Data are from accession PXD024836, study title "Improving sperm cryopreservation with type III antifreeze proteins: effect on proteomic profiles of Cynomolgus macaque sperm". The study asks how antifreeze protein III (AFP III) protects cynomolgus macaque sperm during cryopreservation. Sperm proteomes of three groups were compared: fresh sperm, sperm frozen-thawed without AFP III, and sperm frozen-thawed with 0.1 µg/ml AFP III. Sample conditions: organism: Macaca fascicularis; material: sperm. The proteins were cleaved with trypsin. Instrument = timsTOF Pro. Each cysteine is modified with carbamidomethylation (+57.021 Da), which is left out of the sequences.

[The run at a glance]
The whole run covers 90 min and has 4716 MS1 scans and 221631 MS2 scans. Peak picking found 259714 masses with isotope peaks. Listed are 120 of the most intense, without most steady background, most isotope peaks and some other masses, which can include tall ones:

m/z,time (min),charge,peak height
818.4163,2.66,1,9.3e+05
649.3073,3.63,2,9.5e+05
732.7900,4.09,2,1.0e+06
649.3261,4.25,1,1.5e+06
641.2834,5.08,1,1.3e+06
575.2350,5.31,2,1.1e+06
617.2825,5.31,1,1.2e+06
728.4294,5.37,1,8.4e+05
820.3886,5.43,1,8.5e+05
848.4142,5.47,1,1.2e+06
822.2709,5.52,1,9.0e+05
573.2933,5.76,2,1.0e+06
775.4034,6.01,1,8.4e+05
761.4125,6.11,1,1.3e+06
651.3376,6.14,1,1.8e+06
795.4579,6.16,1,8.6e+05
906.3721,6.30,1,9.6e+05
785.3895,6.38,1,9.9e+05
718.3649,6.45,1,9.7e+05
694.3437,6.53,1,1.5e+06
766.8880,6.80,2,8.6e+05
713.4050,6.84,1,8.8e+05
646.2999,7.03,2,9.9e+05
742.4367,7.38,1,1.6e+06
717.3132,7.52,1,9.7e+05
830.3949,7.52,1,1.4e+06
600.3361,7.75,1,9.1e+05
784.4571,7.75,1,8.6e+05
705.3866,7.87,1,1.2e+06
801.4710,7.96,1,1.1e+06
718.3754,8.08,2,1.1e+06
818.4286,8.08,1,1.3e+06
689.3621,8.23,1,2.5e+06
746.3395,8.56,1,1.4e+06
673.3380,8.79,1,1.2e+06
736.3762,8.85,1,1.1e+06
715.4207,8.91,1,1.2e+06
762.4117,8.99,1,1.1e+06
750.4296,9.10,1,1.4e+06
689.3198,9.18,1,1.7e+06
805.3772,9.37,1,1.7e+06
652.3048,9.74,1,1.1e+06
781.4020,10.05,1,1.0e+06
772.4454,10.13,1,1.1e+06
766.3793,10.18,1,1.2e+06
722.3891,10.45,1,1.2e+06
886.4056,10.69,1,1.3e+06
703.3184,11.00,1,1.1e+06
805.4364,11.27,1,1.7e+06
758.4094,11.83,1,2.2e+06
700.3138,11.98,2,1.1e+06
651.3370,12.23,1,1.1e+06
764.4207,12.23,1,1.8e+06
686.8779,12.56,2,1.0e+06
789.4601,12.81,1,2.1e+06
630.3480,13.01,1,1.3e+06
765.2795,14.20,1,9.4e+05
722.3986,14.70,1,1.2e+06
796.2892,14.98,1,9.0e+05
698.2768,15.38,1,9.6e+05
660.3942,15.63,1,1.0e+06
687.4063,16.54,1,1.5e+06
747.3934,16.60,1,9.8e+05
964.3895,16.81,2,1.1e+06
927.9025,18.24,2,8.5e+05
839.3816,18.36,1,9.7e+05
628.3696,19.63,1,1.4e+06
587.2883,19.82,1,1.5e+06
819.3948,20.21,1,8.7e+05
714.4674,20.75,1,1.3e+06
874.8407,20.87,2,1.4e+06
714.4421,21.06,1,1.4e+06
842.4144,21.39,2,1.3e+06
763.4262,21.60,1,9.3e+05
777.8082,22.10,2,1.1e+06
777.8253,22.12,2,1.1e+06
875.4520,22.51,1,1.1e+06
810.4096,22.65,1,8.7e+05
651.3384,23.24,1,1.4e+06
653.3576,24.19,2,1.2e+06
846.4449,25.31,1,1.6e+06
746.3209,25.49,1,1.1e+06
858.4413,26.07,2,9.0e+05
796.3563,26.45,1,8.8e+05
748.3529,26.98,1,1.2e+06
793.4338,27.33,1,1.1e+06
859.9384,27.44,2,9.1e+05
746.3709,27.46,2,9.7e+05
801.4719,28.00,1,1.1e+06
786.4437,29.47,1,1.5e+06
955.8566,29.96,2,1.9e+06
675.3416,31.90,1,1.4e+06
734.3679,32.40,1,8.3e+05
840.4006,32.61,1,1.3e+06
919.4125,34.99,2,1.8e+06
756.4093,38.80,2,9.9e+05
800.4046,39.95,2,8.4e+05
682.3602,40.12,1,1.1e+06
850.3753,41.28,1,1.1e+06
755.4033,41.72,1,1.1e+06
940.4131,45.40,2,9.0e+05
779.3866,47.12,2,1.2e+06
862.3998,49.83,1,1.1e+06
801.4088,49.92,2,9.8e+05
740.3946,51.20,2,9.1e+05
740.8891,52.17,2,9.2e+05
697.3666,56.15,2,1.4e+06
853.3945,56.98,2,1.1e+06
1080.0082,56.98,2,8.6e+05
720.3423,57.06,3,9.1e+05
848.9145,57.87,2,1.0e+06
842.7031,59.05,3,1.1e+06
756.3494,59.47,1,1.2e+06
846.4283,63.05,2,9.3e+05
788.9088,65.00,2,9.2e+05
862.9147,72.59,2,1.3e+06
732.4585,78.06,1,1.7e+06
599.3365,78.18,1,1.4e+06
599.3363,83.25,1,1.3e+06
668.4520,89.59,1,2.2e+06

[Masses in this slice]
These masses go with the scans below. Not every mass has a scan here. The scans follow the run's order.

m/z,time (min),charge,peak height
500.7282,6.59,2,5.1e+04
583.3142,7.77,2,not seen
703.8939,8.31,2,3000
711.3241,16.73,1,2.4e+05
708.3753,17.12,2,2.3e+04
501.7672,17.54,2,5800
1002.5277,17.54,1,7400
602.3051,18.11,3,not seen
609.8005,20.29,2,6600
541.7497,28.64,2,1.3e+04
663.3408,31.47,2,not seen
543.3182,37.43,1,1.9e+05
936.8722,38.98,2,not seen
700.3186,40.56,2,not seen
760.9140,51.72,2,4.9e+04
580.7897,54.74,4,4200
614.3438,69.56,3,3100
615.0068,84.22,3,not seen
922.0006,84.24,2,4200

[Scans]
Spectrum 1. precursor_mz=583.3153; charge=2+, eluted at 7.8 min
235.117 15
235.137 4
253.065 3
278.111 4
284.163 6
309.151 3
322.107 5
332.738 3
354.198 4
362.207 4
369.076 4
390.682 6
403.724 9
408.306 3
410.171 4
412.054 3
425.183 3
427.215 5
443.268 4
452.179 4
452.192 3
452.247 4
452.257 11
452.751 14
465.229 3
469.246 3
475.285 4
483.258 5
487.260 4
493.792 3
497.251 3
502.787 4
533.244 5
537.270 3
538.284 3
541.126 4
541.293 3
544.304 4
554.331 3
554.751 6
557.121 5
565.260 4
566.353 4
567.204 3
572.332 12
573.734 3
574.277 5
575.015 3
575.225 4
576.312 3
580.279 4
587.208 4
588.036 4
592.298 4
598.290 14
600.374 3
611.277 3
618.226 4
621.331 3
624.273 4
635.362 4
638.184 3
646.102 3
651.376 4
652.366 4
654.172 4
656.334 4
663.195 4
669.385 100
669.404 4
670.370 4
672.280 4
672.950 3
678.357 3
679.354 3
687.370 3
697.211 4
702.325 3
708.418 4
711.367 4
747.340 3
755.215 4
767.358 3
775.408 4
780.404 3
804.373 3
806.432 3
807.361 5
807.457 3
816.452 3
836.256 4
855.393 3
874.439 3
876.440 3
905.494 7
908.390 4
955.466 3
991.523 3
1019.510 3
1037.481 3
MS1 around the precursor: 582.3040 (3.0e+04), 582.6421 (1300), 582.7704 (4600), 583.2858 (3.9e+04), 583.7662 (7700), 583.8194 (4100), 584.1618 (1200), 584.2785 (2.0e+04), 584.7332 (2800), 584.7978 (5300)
Identified fragments: 362.207: y3, 475.285: y4, 572.332: y5, 669.385: y6, 806.432: y7, 403.724: y7++, 452.257: y8++, 497.251: b4, 1019.510: b9, 554.331: y5-H2O, 651.376: y6-H2O, 652.366: y6-NH3
Candidates:
  YVPHPPINTK [almost certain, 99%]

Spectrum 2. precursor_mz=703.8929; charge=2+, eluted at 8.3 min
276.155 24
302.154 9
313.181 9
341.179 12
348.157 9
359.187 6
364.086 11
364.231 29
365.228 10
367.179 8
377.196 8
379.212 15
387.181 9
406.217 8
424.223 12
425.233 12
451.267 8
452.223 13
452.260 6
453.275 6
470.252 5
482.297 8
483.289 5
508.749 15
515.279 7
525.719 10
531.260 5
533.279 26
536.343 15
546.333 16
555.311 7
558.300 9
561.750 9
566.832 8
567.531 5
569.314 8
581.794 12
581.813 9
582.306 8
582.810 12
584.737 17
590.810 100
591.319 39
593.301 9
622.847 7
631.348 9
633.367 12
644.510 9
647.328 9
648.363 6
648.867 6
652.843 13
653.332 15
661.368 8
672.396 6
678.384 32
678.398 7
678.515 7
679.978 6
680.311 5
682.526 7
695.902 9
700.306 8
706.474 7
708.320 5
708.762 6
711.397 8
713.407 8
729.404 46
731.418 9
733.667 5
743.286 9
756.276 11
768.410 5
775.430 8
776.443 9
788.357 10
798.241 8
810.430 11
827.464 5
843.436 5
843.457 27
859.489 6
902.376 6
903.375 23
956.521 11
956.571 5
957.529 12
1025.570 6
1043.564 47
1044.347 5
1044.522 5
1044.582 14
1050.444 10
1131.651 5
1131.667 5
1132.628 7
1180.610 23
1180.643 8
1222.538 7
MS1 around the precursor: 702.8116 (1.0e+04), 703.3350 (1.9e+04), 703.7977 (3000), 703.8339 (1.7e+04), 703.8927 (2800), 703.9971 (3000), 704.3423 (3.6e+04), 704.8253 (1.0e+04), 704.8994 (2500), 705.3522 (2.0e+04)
Identified fragments: 276.155: y2, 729.404: y6, 843.457: y7, 1043.564: y9, 1180.643: y10, 590.810: y10++, 364.231: b3, 451.267: b4, 678.398: b6, 1131.651: b10, 387.181: y3-H2O, 515.279: y4-H2O, 711.397: y6-H2O, 470.252: y8-NH3++, 1025.570: y9-H2O, 581.813: y10-H2O++, 582.306: y10-NH3++, 546.333: b5-H2O, 661.368: b6-NH3, 452.223: internal HSLN
Candidates:
  LIHSLNPVKEEK [almost certain, 98%]

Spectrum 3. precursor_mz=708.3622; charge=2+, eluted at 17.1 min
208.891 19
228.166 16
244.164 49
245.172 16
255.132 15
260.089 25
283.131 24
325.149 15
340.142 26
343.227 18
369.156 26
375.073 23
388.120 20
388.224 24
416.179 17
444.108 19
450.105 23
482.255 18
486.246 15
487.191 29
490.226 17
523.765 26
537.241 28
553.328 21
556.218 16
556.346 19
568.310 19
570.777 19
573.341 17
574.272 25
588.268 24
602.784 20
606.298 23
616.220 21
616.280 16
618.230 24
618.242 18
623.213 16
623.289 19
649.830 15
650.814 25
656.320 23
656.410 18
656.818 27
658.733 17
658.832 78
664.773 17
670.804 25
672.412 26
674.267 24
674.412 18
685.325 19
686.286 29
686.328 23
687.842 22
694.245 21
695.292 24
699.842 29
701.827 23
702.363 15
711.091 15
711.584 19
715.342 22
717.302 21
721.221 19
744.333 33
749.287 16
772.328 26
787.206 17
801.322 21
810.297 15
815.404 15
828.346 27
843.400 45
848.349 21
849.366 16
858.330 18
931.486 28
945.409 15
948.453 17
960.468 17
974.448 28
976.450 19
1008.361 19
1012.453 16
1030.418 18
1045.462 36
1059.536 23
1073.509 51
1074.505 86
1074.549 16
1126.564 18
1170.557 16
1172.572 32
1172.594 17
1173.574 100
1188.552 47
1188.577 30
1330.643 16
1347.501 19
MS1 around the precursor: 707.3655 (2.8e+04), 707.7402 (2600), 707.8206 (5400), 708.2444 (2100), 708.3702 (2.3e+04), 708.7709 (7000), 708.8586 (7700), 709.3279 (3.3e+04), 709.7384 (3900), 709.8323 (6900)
Identified fragments: 244.164: y2, 343.227: y3, 573.341: y5, 672.412: y6, 1059.536: y9, 1188.577: y10, 658.832: y11++, 228.166: b2, 486.246: b4, 744.333: b6, 843.400: b7, 974.448: b8, 1073.509: b9, 1172.594: b10, 1170.557: y10-H2O, 649.830: y11-H2O++, 815.404: a7
Candidates:
  VKEEEEVMVVPK [highly likely, 90%]

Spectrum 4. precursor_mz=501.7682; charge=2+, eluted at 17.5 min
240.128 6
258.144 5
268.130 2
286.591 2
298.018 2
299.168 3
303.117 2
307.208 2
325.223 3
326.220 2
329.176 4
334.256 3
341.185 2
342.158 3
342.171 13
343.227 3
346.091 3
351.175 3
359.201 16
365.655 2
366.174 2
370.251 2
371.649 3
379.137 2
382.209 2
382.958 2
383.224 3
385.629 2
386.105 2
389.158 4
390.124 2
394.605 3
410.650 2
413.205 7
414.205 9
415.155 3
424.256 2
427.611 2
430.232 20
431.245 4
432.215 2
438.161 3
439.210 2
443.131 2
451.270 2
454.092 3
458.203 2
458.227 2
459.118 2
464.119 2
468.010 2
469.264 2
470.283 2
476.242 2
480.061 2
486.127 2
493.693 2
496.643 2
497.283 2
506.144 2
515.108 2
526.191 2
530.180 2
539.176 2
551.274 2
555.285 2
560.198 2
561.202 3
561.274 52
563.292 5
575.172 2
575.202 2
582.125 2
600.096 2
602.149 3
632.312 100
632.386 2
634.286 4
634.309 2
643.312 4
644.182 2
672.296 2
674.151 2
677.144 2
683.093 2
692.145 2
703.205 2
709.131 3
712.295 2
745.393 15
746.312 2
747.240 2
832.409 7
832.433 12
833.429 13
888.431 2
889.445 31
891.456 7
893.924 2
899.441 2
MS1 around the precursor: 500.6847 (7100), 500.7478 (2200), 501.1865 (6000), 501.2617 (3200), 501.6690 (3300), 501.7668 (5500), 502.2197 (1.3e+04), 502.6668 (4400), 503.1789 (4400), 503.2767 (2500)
Identified fragments: 359.201: y3, 430.232: y4, 561.274: y5, 632.312: y6, 745.393: y7, 832.433: y8, 889.445: y9, 258.144: b3, 341.185: y3-H2O, 342.171: y3-NH3, 413.205: y4-NH3, 240.128: b3-H2O, 424.256: b5-H2O, 555.285: b6-H2O, 329.176: internal GSIA
Candidates:
  LGSIAMAPSR [almost certain, 99%]

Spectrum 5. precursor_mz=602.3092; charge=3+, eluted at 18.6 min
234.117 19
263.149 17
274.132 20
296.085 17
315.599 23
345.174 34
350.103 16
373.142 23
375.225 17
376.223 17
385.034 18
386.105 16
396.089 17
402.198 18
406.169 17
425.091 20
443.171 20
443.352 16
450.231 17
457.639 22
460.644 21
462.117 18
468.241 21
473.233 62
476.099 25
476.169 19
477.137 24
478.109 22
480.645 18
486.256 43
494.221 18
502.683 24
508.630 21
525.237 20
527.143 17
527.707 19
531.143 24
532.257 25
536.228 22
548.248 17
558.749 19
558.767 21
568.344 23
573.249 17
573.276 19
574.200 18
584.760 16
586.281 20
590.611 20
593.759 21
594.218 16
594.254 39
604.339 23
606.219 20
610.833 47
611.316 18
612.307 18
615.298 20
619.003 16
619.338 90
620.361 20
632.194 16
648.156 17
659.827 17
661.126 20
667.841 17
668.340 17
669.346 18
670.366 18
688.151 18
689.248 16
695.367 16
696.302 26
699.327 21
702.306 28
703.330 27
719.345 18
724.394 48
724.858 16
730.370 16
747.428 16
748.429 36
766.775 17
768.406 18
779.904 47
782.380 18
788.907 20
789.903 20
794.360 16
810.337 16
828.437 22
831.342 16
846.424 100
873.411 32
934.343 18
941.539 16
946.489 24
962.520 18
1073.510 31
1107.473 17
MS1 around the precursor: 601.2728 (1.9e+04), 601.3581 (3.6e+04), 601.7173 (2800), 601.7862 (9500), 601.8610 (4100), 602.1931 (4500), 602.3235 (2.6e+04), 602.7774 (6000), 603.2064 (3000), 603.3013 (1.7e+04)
Identified fragments: 375.225: y3, 619.338: y5, 747.428: y6, 962.520: y8, 667.841: y11++, 724.394: y12++, 788.907: y13++, 846.424: y14++, 586.281: b5, 779.904: y13-H2O++, 668.340: y11++ iso1
Candidates:
  LN(+0.98)EIDKESQKPFEVK [almost certain, 98%]

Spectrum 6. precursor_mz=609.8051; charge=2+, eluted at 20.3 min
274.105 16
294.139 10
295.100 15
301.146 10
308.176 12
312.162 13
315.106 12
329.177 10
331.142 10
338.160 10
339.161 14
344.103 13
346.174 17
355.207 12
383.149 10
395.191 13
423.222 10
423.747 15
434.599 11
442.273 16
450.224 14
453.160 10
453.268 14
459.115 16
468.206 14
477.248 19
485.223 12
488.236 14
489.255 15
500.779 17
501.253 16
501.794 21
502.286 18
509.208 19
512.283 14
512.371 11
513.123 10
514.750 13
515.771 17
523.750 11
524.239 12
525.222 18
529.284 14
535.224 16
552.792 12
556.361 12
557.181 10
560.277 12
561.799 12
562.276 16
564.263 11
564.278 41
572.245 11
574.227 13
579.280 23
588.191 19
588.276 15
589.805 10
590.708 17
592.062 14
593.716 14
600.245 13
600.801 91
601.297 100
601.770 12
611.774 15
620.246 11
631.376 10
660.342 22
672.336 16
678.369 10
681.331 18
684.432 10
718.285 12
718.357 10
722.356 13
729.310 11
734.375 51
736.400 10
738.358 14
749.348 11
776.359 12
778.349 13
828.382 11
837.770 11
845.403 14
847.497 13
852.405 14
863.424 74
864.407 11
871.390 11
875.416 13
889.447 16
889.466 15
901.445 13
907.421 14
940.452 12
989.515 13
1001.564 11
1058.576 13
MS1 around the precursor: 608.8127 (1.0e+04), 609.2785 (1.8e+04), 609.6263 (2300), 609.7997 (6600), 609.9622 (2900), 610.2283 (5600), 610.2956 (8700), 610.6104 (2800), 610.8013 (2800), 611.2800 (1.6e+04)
Identified fragments: 477.248: y4, 564.278: y5, 734.375: y7, 863.424: y8, 660.342: y6-NH3, 845.403: y8-H2O, 339.161: b3-NH3, 468.206: b4-NH3, 524.239: b5-H2O, 525.222: b5-NH3, 852.405: b8-H2O, 600.801: prec-H2O++, 601.297: prec-NH3++, 331.142: internal QAM
Candidates:
  QNIEGISQAMK [highly likely, 90%]

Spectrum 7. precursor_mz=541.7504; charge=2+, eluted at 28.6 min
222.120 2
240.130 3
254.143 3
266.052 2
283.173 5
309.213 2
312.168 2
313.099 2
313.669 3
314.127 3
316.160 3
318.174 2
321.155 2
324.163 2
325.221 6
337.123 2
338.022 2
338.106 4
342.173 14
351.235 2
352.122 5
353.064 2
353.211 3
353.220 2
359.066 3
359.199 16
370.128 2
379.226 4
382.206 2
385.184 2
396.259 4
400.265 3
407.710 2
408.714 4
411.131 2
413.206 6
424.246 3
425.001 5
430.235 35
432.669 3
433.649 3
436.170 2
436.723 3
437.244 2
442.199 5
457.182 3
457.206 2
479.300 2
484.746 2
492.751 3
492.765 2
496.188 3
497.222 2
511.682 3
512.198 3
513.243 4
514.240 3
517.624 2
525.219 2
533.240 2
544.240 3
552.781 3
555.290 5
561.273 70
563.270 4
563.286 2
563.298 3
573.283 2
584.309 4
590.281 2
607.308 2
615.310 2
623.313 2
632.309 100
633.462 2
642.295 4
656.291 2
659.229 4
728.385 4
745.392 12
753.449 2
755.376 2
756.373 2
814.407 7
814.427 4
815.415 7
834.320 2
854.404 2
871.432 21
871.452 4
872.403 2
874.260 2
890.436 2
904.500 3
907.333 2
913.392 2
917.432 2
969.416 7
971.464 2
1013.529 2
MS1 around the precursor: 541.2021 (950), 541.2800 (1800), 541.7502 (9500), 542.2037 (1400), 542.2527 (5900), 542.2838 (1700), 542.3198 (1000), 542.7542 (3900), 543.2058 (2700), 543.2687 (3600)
Relative to scan 4, the neutral mass is about 79.96 Da heavier. Shared peaks include scan 4's y3, y4, y5, y6 and y7. Moved by the same mass: scan 4's b3 to 338.106, y9 to 969.416.
Identified fragments: 359.199: y3, 430.235: y4, 561.273: y5, 632.309: y6, 745.392: y7, 969.416: y9, 338.106: b3, 342.173: y3-NH3, 413.206: y4-NH3, 814.407: y8-H3PO4, 407.710: y8-H3PO4++, 871.432: y9-H3PO4, 240.130: b3-H3PO4, 353.211: b4-H3PO4, 424.246: b5-H3PO4, 555.290: b6-H3PO4, 492.765: prec-H3PO4++, 533.240: prec-NH3++, 352.122: internal S(+79.97)IA
Candidates:
  LGS(+79.97)IAMAPSR [almost certain, 99%]

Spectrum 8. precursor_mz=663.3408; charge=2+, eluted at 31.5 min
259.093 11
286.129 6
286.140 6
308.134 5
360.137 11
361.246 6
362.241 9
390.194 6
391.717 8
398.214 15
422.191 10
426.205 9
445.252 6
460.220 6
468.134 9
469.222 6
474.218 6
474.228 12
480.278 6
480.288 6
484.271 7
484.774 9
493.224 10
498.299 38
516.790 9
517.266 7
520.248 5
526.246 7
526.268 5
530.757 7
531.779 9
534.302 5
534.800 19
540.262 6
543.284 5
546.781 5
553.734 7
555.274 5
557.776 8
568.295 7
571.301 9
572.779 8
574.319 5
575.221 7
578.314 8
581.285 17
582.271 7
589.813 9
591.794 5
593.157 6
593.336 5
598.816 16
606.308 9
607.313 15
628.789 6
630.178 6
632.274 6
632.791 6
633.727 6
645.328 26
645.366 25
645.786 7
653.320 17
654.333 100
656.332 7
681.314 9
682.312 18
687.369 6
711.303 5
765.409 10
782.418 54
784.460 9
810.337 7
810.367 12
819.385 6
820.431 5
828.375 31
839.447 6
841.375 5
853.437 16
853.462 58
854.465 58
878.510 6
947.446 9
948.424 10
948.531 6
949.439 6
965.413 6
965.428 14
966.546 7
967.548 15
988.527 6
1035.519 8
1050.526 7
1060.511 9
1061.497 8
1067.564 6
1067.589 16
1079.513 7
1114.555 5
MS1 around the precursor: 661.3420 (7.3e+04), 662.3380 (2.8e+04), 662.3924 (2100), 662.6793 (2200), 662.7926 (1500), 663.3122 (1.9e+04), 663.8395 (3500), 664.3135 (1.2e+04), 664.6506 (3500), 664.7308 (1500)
Identified fragments: 361.246: y3, 498.299: y4, 645.366: y5, 782.418: y6, 391.717: y6++, 853.462: y7, 966.546: y8, 1067.589: y9, 534.302: y9++, 598.816: y10++, 259.093: b2, 360.137: b3, 681.314: b6, 828.375: b7, 965.428: b8, 480.288: y4-H2O, 765.409: y6-NH3, 948.531: y8-H2O, 589.813: y10-H2O++, 526.246: b5-H2O, 810.367: b7-H2O, 947.446: b8-H2O, 474.218: b8-H2O++, 1060.511: b9-H2O, 530.757: b9-H2O++, 581.285: b10-H2O++, 653.320: a6, 654.333: prec-H2O++, 398.214: internal FHL, 422.191: internal HFH, 493.224: internal AHFH, 854.465: y7 iso1
Candidates:
  EETLAHFHLTK [almost certain, 99%]

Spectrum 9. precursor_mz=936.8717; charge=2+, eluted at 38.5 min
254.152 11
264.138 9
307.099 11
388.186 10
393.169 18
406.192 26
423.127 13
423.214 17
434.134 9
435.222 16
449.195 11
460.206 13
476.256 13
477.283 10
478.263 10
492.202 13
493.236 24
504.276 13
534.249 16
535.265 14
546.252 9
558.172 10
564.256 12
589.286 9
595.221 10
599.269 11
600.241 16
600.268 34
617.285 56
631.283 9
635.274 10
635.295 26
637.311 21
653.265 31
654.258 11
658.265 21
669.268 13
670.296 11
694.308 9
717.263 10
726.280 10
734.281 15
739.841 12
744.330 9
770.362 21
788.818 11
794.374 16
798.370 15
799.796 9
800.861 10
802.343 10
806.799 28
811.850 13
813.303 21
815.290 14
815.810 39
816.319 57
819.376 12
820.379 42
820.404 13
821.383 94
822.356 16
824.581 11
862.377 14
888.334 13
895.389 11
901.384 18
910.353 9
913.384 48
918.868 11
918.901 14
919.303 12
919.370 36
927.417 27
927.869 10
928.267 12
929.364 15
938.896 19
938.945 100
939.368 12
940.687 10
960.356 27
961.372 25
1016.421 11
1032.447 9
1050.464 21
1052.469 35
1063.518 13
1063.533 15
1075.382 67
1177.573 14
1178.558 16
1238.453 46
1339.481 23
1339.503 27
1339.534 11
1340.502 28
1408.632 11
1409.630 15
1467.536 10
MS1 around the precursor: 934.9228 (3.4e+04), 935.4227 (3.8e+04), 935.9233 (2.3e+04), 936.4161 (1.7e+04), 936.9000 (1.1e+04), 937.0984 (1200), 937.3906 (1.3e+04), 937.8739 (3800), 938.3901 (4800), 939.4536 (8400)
Identified fragments: 493.236: y4, 653.265: y5, 813.303: y6, 960.356: y7, 1075.382: y8, 1238.453: y9, 1339.503: y10, 1467.536: y11, 734.281: y11++, 815.810: y12++, 406.192: b3, 534.249: b4, 635.295: b5, 798.370: b6, 913.384: b7, 806.799: y12-H2O++, 388.186: b3-H2O, 617.285: b5-H2O, 895.389: b7-H2O, 770.362: a6, 927.869: prec-H2O++, 393.169: internal YQT, 423.127: internal DFC, 816.319: y12++ iso1, 1340.502: y10 iso1
Candidates:
  ELYQTYDFCCTNMK [almost certain, 99%]

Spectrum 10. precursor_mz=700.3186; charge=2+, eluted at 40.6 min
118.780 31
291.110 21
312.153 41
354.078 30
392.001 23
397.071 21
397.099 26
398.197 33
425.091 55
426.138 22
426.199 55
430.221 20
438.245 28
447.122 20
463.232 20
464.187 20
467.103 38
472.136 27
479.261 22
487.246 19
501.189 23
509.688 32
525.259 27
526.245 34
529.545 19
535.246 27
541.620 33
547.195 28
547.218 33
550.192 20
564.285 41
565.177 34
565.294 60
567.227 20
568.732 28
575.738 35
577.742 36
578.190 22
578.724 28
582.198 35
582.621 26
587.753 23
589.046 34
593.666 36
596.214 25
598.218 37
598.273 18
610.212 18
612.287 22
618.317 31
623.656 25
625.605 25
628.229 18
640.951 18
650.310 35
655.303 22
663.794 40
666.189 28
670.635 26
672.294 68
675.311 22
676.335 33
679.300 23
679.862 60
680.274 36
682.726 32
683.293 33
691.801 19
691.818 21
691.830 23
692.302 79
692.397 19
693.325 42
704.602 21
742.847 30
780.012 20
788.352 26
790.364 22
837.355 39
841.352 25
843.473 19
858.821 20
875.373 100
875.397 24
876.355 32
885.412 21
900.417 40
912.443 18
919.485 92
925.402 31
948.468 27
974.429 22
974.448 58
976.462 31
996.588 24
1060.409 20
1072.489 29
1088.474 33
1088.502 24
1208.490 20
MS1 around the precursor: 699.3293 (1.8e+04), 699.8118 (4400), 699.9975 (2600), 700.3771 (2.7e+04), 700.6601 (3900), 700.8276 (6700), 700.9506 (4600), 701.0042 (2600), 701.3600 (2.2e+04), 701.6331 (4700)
Identified fragments: 430.221: y4, 487.246: y5, 788.352: y7, 875.397: y8, 974.448: y9, 1088.502: y10, 312.153: b3, 426.199: b4, 525.259: b5, 612.287: b6, 398.197: a4, 691.818: prec-NH3++
Candidates:
  PDVNVSWDGEGPK [about even, 45%]

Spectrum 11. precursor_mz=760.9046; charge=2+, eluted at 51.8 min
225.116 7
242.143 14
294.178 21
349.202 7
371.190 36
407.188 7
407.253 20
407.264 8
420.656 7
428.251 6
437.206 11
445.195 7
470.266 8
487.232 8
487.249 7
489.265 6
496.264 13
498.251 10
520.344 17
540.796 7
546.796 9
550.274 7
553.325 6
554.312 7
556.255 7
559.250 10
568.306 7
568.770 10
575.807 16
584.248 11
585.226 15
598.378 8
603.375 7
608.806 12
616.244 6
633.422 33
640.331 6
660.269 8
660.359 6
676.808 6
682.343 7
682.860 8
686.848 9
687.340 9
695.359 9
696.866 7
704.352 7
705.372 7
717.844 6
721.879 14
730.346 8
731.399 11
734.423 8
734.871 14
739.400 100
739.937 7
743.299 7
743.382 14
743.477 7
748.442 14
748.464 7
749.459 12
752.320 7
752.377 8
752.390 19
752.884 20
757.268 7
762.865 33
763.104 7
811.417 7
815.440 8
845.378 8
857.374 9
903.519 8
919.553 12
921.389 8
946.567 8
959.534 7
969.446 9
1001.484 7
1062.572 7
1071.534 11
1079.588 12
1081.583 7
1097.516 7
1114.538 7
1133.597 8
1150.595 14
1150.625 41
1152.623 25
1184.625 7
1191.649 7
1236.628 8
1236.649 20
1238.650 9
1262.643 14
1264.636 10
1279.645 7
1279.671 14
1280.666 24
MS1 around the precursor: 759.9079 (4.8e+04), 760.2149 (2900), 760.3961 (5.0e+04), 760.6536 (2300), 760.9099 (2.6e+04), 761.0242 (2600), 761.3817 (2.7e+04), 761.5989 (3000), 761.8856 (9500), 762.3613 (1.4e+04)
Identified fragments: 294.178: y2, 407.264: y3, 520.344: y4, 633.422: y5, 748.464: y6, 919.553: y7, 1079.588: y8, 1150.625: y9, 575.807: y9++, 1279.671: y10, 640.331: y10++, 704.352: y11++, 371.190: b3, 1001.484: b8, 1114.538: b9, 1062.572: y8-NH3, 1133.597: y9-NH3, 1262.643: y10-NH3, 695.359: y11-H2O++, 584.248: b5-H2O, 585.226: b5-NH3, 1097.516: b9-NH3, 752.390: prec-NH3++
Candidates:
  LQEACK(+43.01)DILLFK [more likely than not, 80%]

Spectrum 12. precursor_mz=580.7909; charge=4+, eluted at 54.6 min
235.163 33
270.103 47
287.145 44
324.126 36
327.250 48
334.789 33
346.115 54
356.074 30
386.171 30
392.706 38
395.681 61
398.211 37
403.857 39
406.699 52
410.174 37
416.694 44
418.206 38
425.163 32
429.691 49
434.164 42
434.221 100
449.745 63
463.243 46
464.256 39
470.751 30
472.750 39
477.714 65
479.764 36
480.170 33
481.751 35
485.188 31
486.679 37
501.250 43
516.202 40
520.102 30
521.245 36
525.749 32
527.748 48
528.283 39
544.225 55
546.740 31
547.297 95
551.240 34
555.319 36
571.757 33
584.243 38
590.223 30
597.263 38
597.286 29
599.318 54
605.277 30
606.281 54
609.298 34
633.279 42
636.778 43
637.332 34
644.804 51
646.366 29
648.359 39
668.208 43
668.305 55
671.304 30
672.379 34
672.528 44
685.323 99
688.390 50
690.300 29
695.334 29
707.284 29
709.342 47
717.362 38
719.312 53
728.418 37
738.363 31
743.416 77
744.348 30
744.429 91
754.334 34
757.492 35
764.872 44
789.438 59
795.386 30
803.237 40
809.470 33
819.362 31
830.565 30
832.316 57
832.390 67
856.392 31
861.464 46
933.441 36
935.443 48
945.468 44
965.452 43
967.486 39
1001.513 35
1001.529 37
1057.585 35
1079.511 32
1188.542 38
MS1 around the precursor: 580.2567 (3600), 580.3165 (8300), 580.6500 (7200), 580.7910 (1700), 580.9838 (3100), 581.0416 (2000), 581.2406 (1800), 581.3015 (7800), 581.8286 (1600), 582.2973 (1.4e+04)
Identified fragments: 688.390: y5, 789.438: y6, 1001.513: y8, 717.362: b6, 832.390: b7, 416.694: b7++, 945.468: b8, 599.318: y10-H2O++, 1188.542: b10-H2O
Candidates:
  LFTFHADICTLPDTEK(+43.01)QIK [less likely, 25%]
  LFTFHADICTLPDTEKQIK(+43.01) [less likely, 15%]

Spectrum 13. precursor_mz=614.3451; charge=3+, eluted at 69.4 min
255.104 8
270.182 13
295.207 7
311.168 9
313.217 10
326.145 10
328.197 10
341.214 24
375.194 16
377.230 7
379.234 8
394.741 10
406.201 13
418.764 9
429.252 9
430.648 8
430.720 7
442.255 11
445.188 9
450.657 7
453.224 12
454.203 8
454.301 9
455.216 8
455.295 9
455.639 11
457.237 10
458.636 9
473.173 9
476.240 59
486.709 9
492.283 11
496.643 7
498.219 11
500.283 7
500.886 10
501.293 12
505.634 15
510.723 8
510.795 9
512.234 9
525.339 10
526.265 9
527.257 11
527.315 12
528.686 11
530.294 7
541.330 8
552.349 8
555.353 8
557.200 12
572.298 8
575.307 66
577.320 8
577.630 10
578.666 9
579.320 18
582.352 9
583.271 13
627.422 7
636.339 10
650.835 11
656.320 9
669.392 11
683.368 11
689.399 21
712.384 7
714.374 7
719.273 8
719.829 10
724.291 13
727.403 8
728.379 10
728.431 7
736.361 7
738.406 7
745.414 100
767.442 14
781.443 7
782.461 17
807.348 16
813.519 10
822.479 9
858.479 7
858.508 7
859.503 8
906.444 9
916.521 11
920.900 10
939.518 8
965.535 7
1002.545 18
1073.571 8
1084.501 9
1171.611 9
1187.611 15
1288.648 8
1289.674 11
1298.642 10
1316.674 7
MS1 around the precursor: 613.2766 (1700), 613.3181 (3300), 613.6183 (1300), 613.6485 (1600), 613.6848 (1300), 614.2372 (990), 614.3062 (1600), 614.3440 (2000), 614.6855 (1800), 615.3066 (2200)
Identified fragments: 375.194: y3, 476.240: y4, 575.307: y5, 745.414: y7, 1002.545: y10, 341.214: b4, 727.403: y7-H2O, 728.379: y7-NH3, 965.535: b12-H2O, 313.217: a4
Candidates:
  GLVAVITGGASGLGLVTAER [highly likely, 90%]

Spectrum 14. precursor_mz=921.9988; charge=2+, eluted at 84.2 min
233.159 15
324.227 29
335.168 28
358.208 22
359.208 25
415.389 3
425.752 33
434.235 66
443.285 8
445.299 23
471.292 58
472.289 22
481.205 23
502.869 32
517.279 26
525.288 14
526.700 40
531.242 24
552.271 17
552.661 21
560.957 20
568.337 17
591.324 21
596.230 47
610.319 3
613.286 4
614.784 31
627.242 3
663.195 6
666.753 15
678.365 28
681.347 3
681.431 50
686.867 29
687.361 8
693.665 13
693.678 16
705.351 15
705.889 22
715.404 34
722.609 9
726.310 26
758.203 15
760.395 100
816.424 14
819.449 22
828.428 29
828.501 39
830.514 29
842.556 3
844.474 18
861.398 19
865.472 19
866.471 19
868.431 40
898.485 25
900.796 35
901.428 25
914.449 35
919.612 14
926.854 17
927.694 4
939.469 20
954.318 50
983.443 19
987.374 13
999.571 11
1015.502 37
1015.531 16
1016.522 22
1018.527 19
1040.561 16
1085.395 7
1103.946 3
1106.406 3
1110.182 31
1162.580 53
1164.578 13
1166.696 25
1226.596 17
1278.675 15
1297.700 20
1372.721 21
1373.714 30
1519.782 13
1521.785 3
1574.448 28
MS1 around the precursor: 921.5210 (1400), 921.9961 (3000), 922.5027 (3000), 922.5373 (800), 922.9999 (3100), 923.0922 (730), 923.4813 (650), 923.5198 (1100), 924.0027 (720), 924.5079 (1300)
Identified fragments: 335.168: y3, 434.235: y4, 705.351: y7, 1015.531: y10, 1162.580: y11, 1372.721: y13, 686.867: y13++, 1519.782: y14, 760.395: y14++, 865.472: y16++, 324.227: b3, 471.292: b4, 568.337: b5, 681.431: b6, 828.501: b7, 687.361: y7-H2O, 901.428: y9-NH3, 678.365: y13-NH3++, 358.208: internal PIF, 1373.714: y13 iso1
Candidates:
  IPIFPLFPNVDGVVMGK [about even, 55%]

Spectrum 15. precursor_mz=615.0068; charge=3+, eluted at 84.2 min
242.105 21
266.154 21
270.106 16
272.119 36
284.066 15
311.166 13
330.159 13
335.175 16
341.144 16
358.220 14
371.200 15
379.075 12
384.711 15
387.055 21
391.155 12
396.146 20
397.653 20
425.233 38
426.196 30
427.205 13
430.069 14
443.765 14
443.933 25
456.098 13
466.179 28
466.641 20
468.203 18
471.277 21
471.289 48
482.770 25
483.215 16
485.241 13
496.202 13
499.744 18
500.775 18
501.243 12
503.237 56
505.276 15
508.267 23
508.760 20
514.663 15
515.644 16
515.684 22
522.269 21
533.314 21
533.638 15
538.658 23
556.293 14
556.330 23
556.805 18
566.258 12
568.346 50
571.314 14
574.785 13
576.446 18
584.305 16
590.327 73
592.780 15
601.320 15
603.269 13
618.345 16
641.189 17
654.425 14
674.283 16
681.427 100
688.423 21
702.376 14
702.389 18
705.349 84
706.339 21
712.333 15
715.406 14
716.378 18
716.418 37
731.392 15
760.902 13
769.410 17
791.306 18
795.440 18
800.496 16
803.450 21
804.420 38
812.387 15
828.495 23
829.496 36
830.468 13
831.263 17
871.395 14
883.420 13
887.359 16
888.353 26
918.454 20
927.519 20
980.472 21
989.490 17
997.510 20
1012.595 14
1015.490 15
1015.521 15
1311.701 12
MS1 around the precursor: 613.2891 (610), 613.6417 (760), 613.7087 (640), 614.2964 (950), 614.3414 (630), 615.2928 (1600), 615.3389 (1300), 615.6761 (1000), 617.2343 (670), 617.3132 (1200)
Identified fragments: 335.175: y3, 533.314: y5, 590.327: y6, 705.349: y7, 804.420: y8, 918.454: y9, 1015.521: y10, 508.267: y10++, 471.289: b4, 568.346: b5, 681.427: b6, 828.495: b7, 997.510: y10-H2O, 499.744: y10-NH3++, 800.496: a7, 426.196: internal PNVD, 483.215: internal PNVDG, 505.276: internal FPLF, 715.406: internal PIFPLF
Candidates:
  IPIFPLFPNVDGVVMGK [almost certain, 99%]

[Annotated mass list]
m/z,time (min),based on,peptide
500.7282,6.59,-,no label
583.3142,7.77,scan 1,YVPHPPINTK
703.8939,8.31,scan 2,LIHSLNPVKEEK
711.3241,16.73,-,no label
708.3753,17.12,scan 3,VKEEEEVMVVPK
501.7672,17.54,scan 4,LGSIAMAPSR
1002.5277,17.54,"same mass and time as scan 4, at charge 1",LGSIAMAPSR
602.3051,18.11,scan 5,LN(+0.98)EIDKESQKPFEVK
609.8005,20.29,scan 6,QNIEGISQAMK
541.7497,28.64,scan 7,LGS(+79.97)IAMAPSR
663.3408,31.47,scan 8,EETLAHFHLTK
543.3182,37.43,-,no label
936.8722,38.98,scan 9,ELYQTYDFCCTNMK
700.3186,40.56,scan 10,PDVNVSWDGEGPK (only a guess)
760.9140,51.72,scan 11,LQEACK(+43.01)DILLFK (uncertain)
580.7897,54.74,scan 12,LFTFHADICTLPDTEK(+43.01)QIK (only a guess)
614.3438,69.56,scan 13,GLVAVITGGASGLGLVTAER
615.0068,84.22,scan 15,IPIFPLFPNVDGVVMGK
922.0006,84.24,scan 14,IPIFPLFPNVDGVVMGK (uncertain)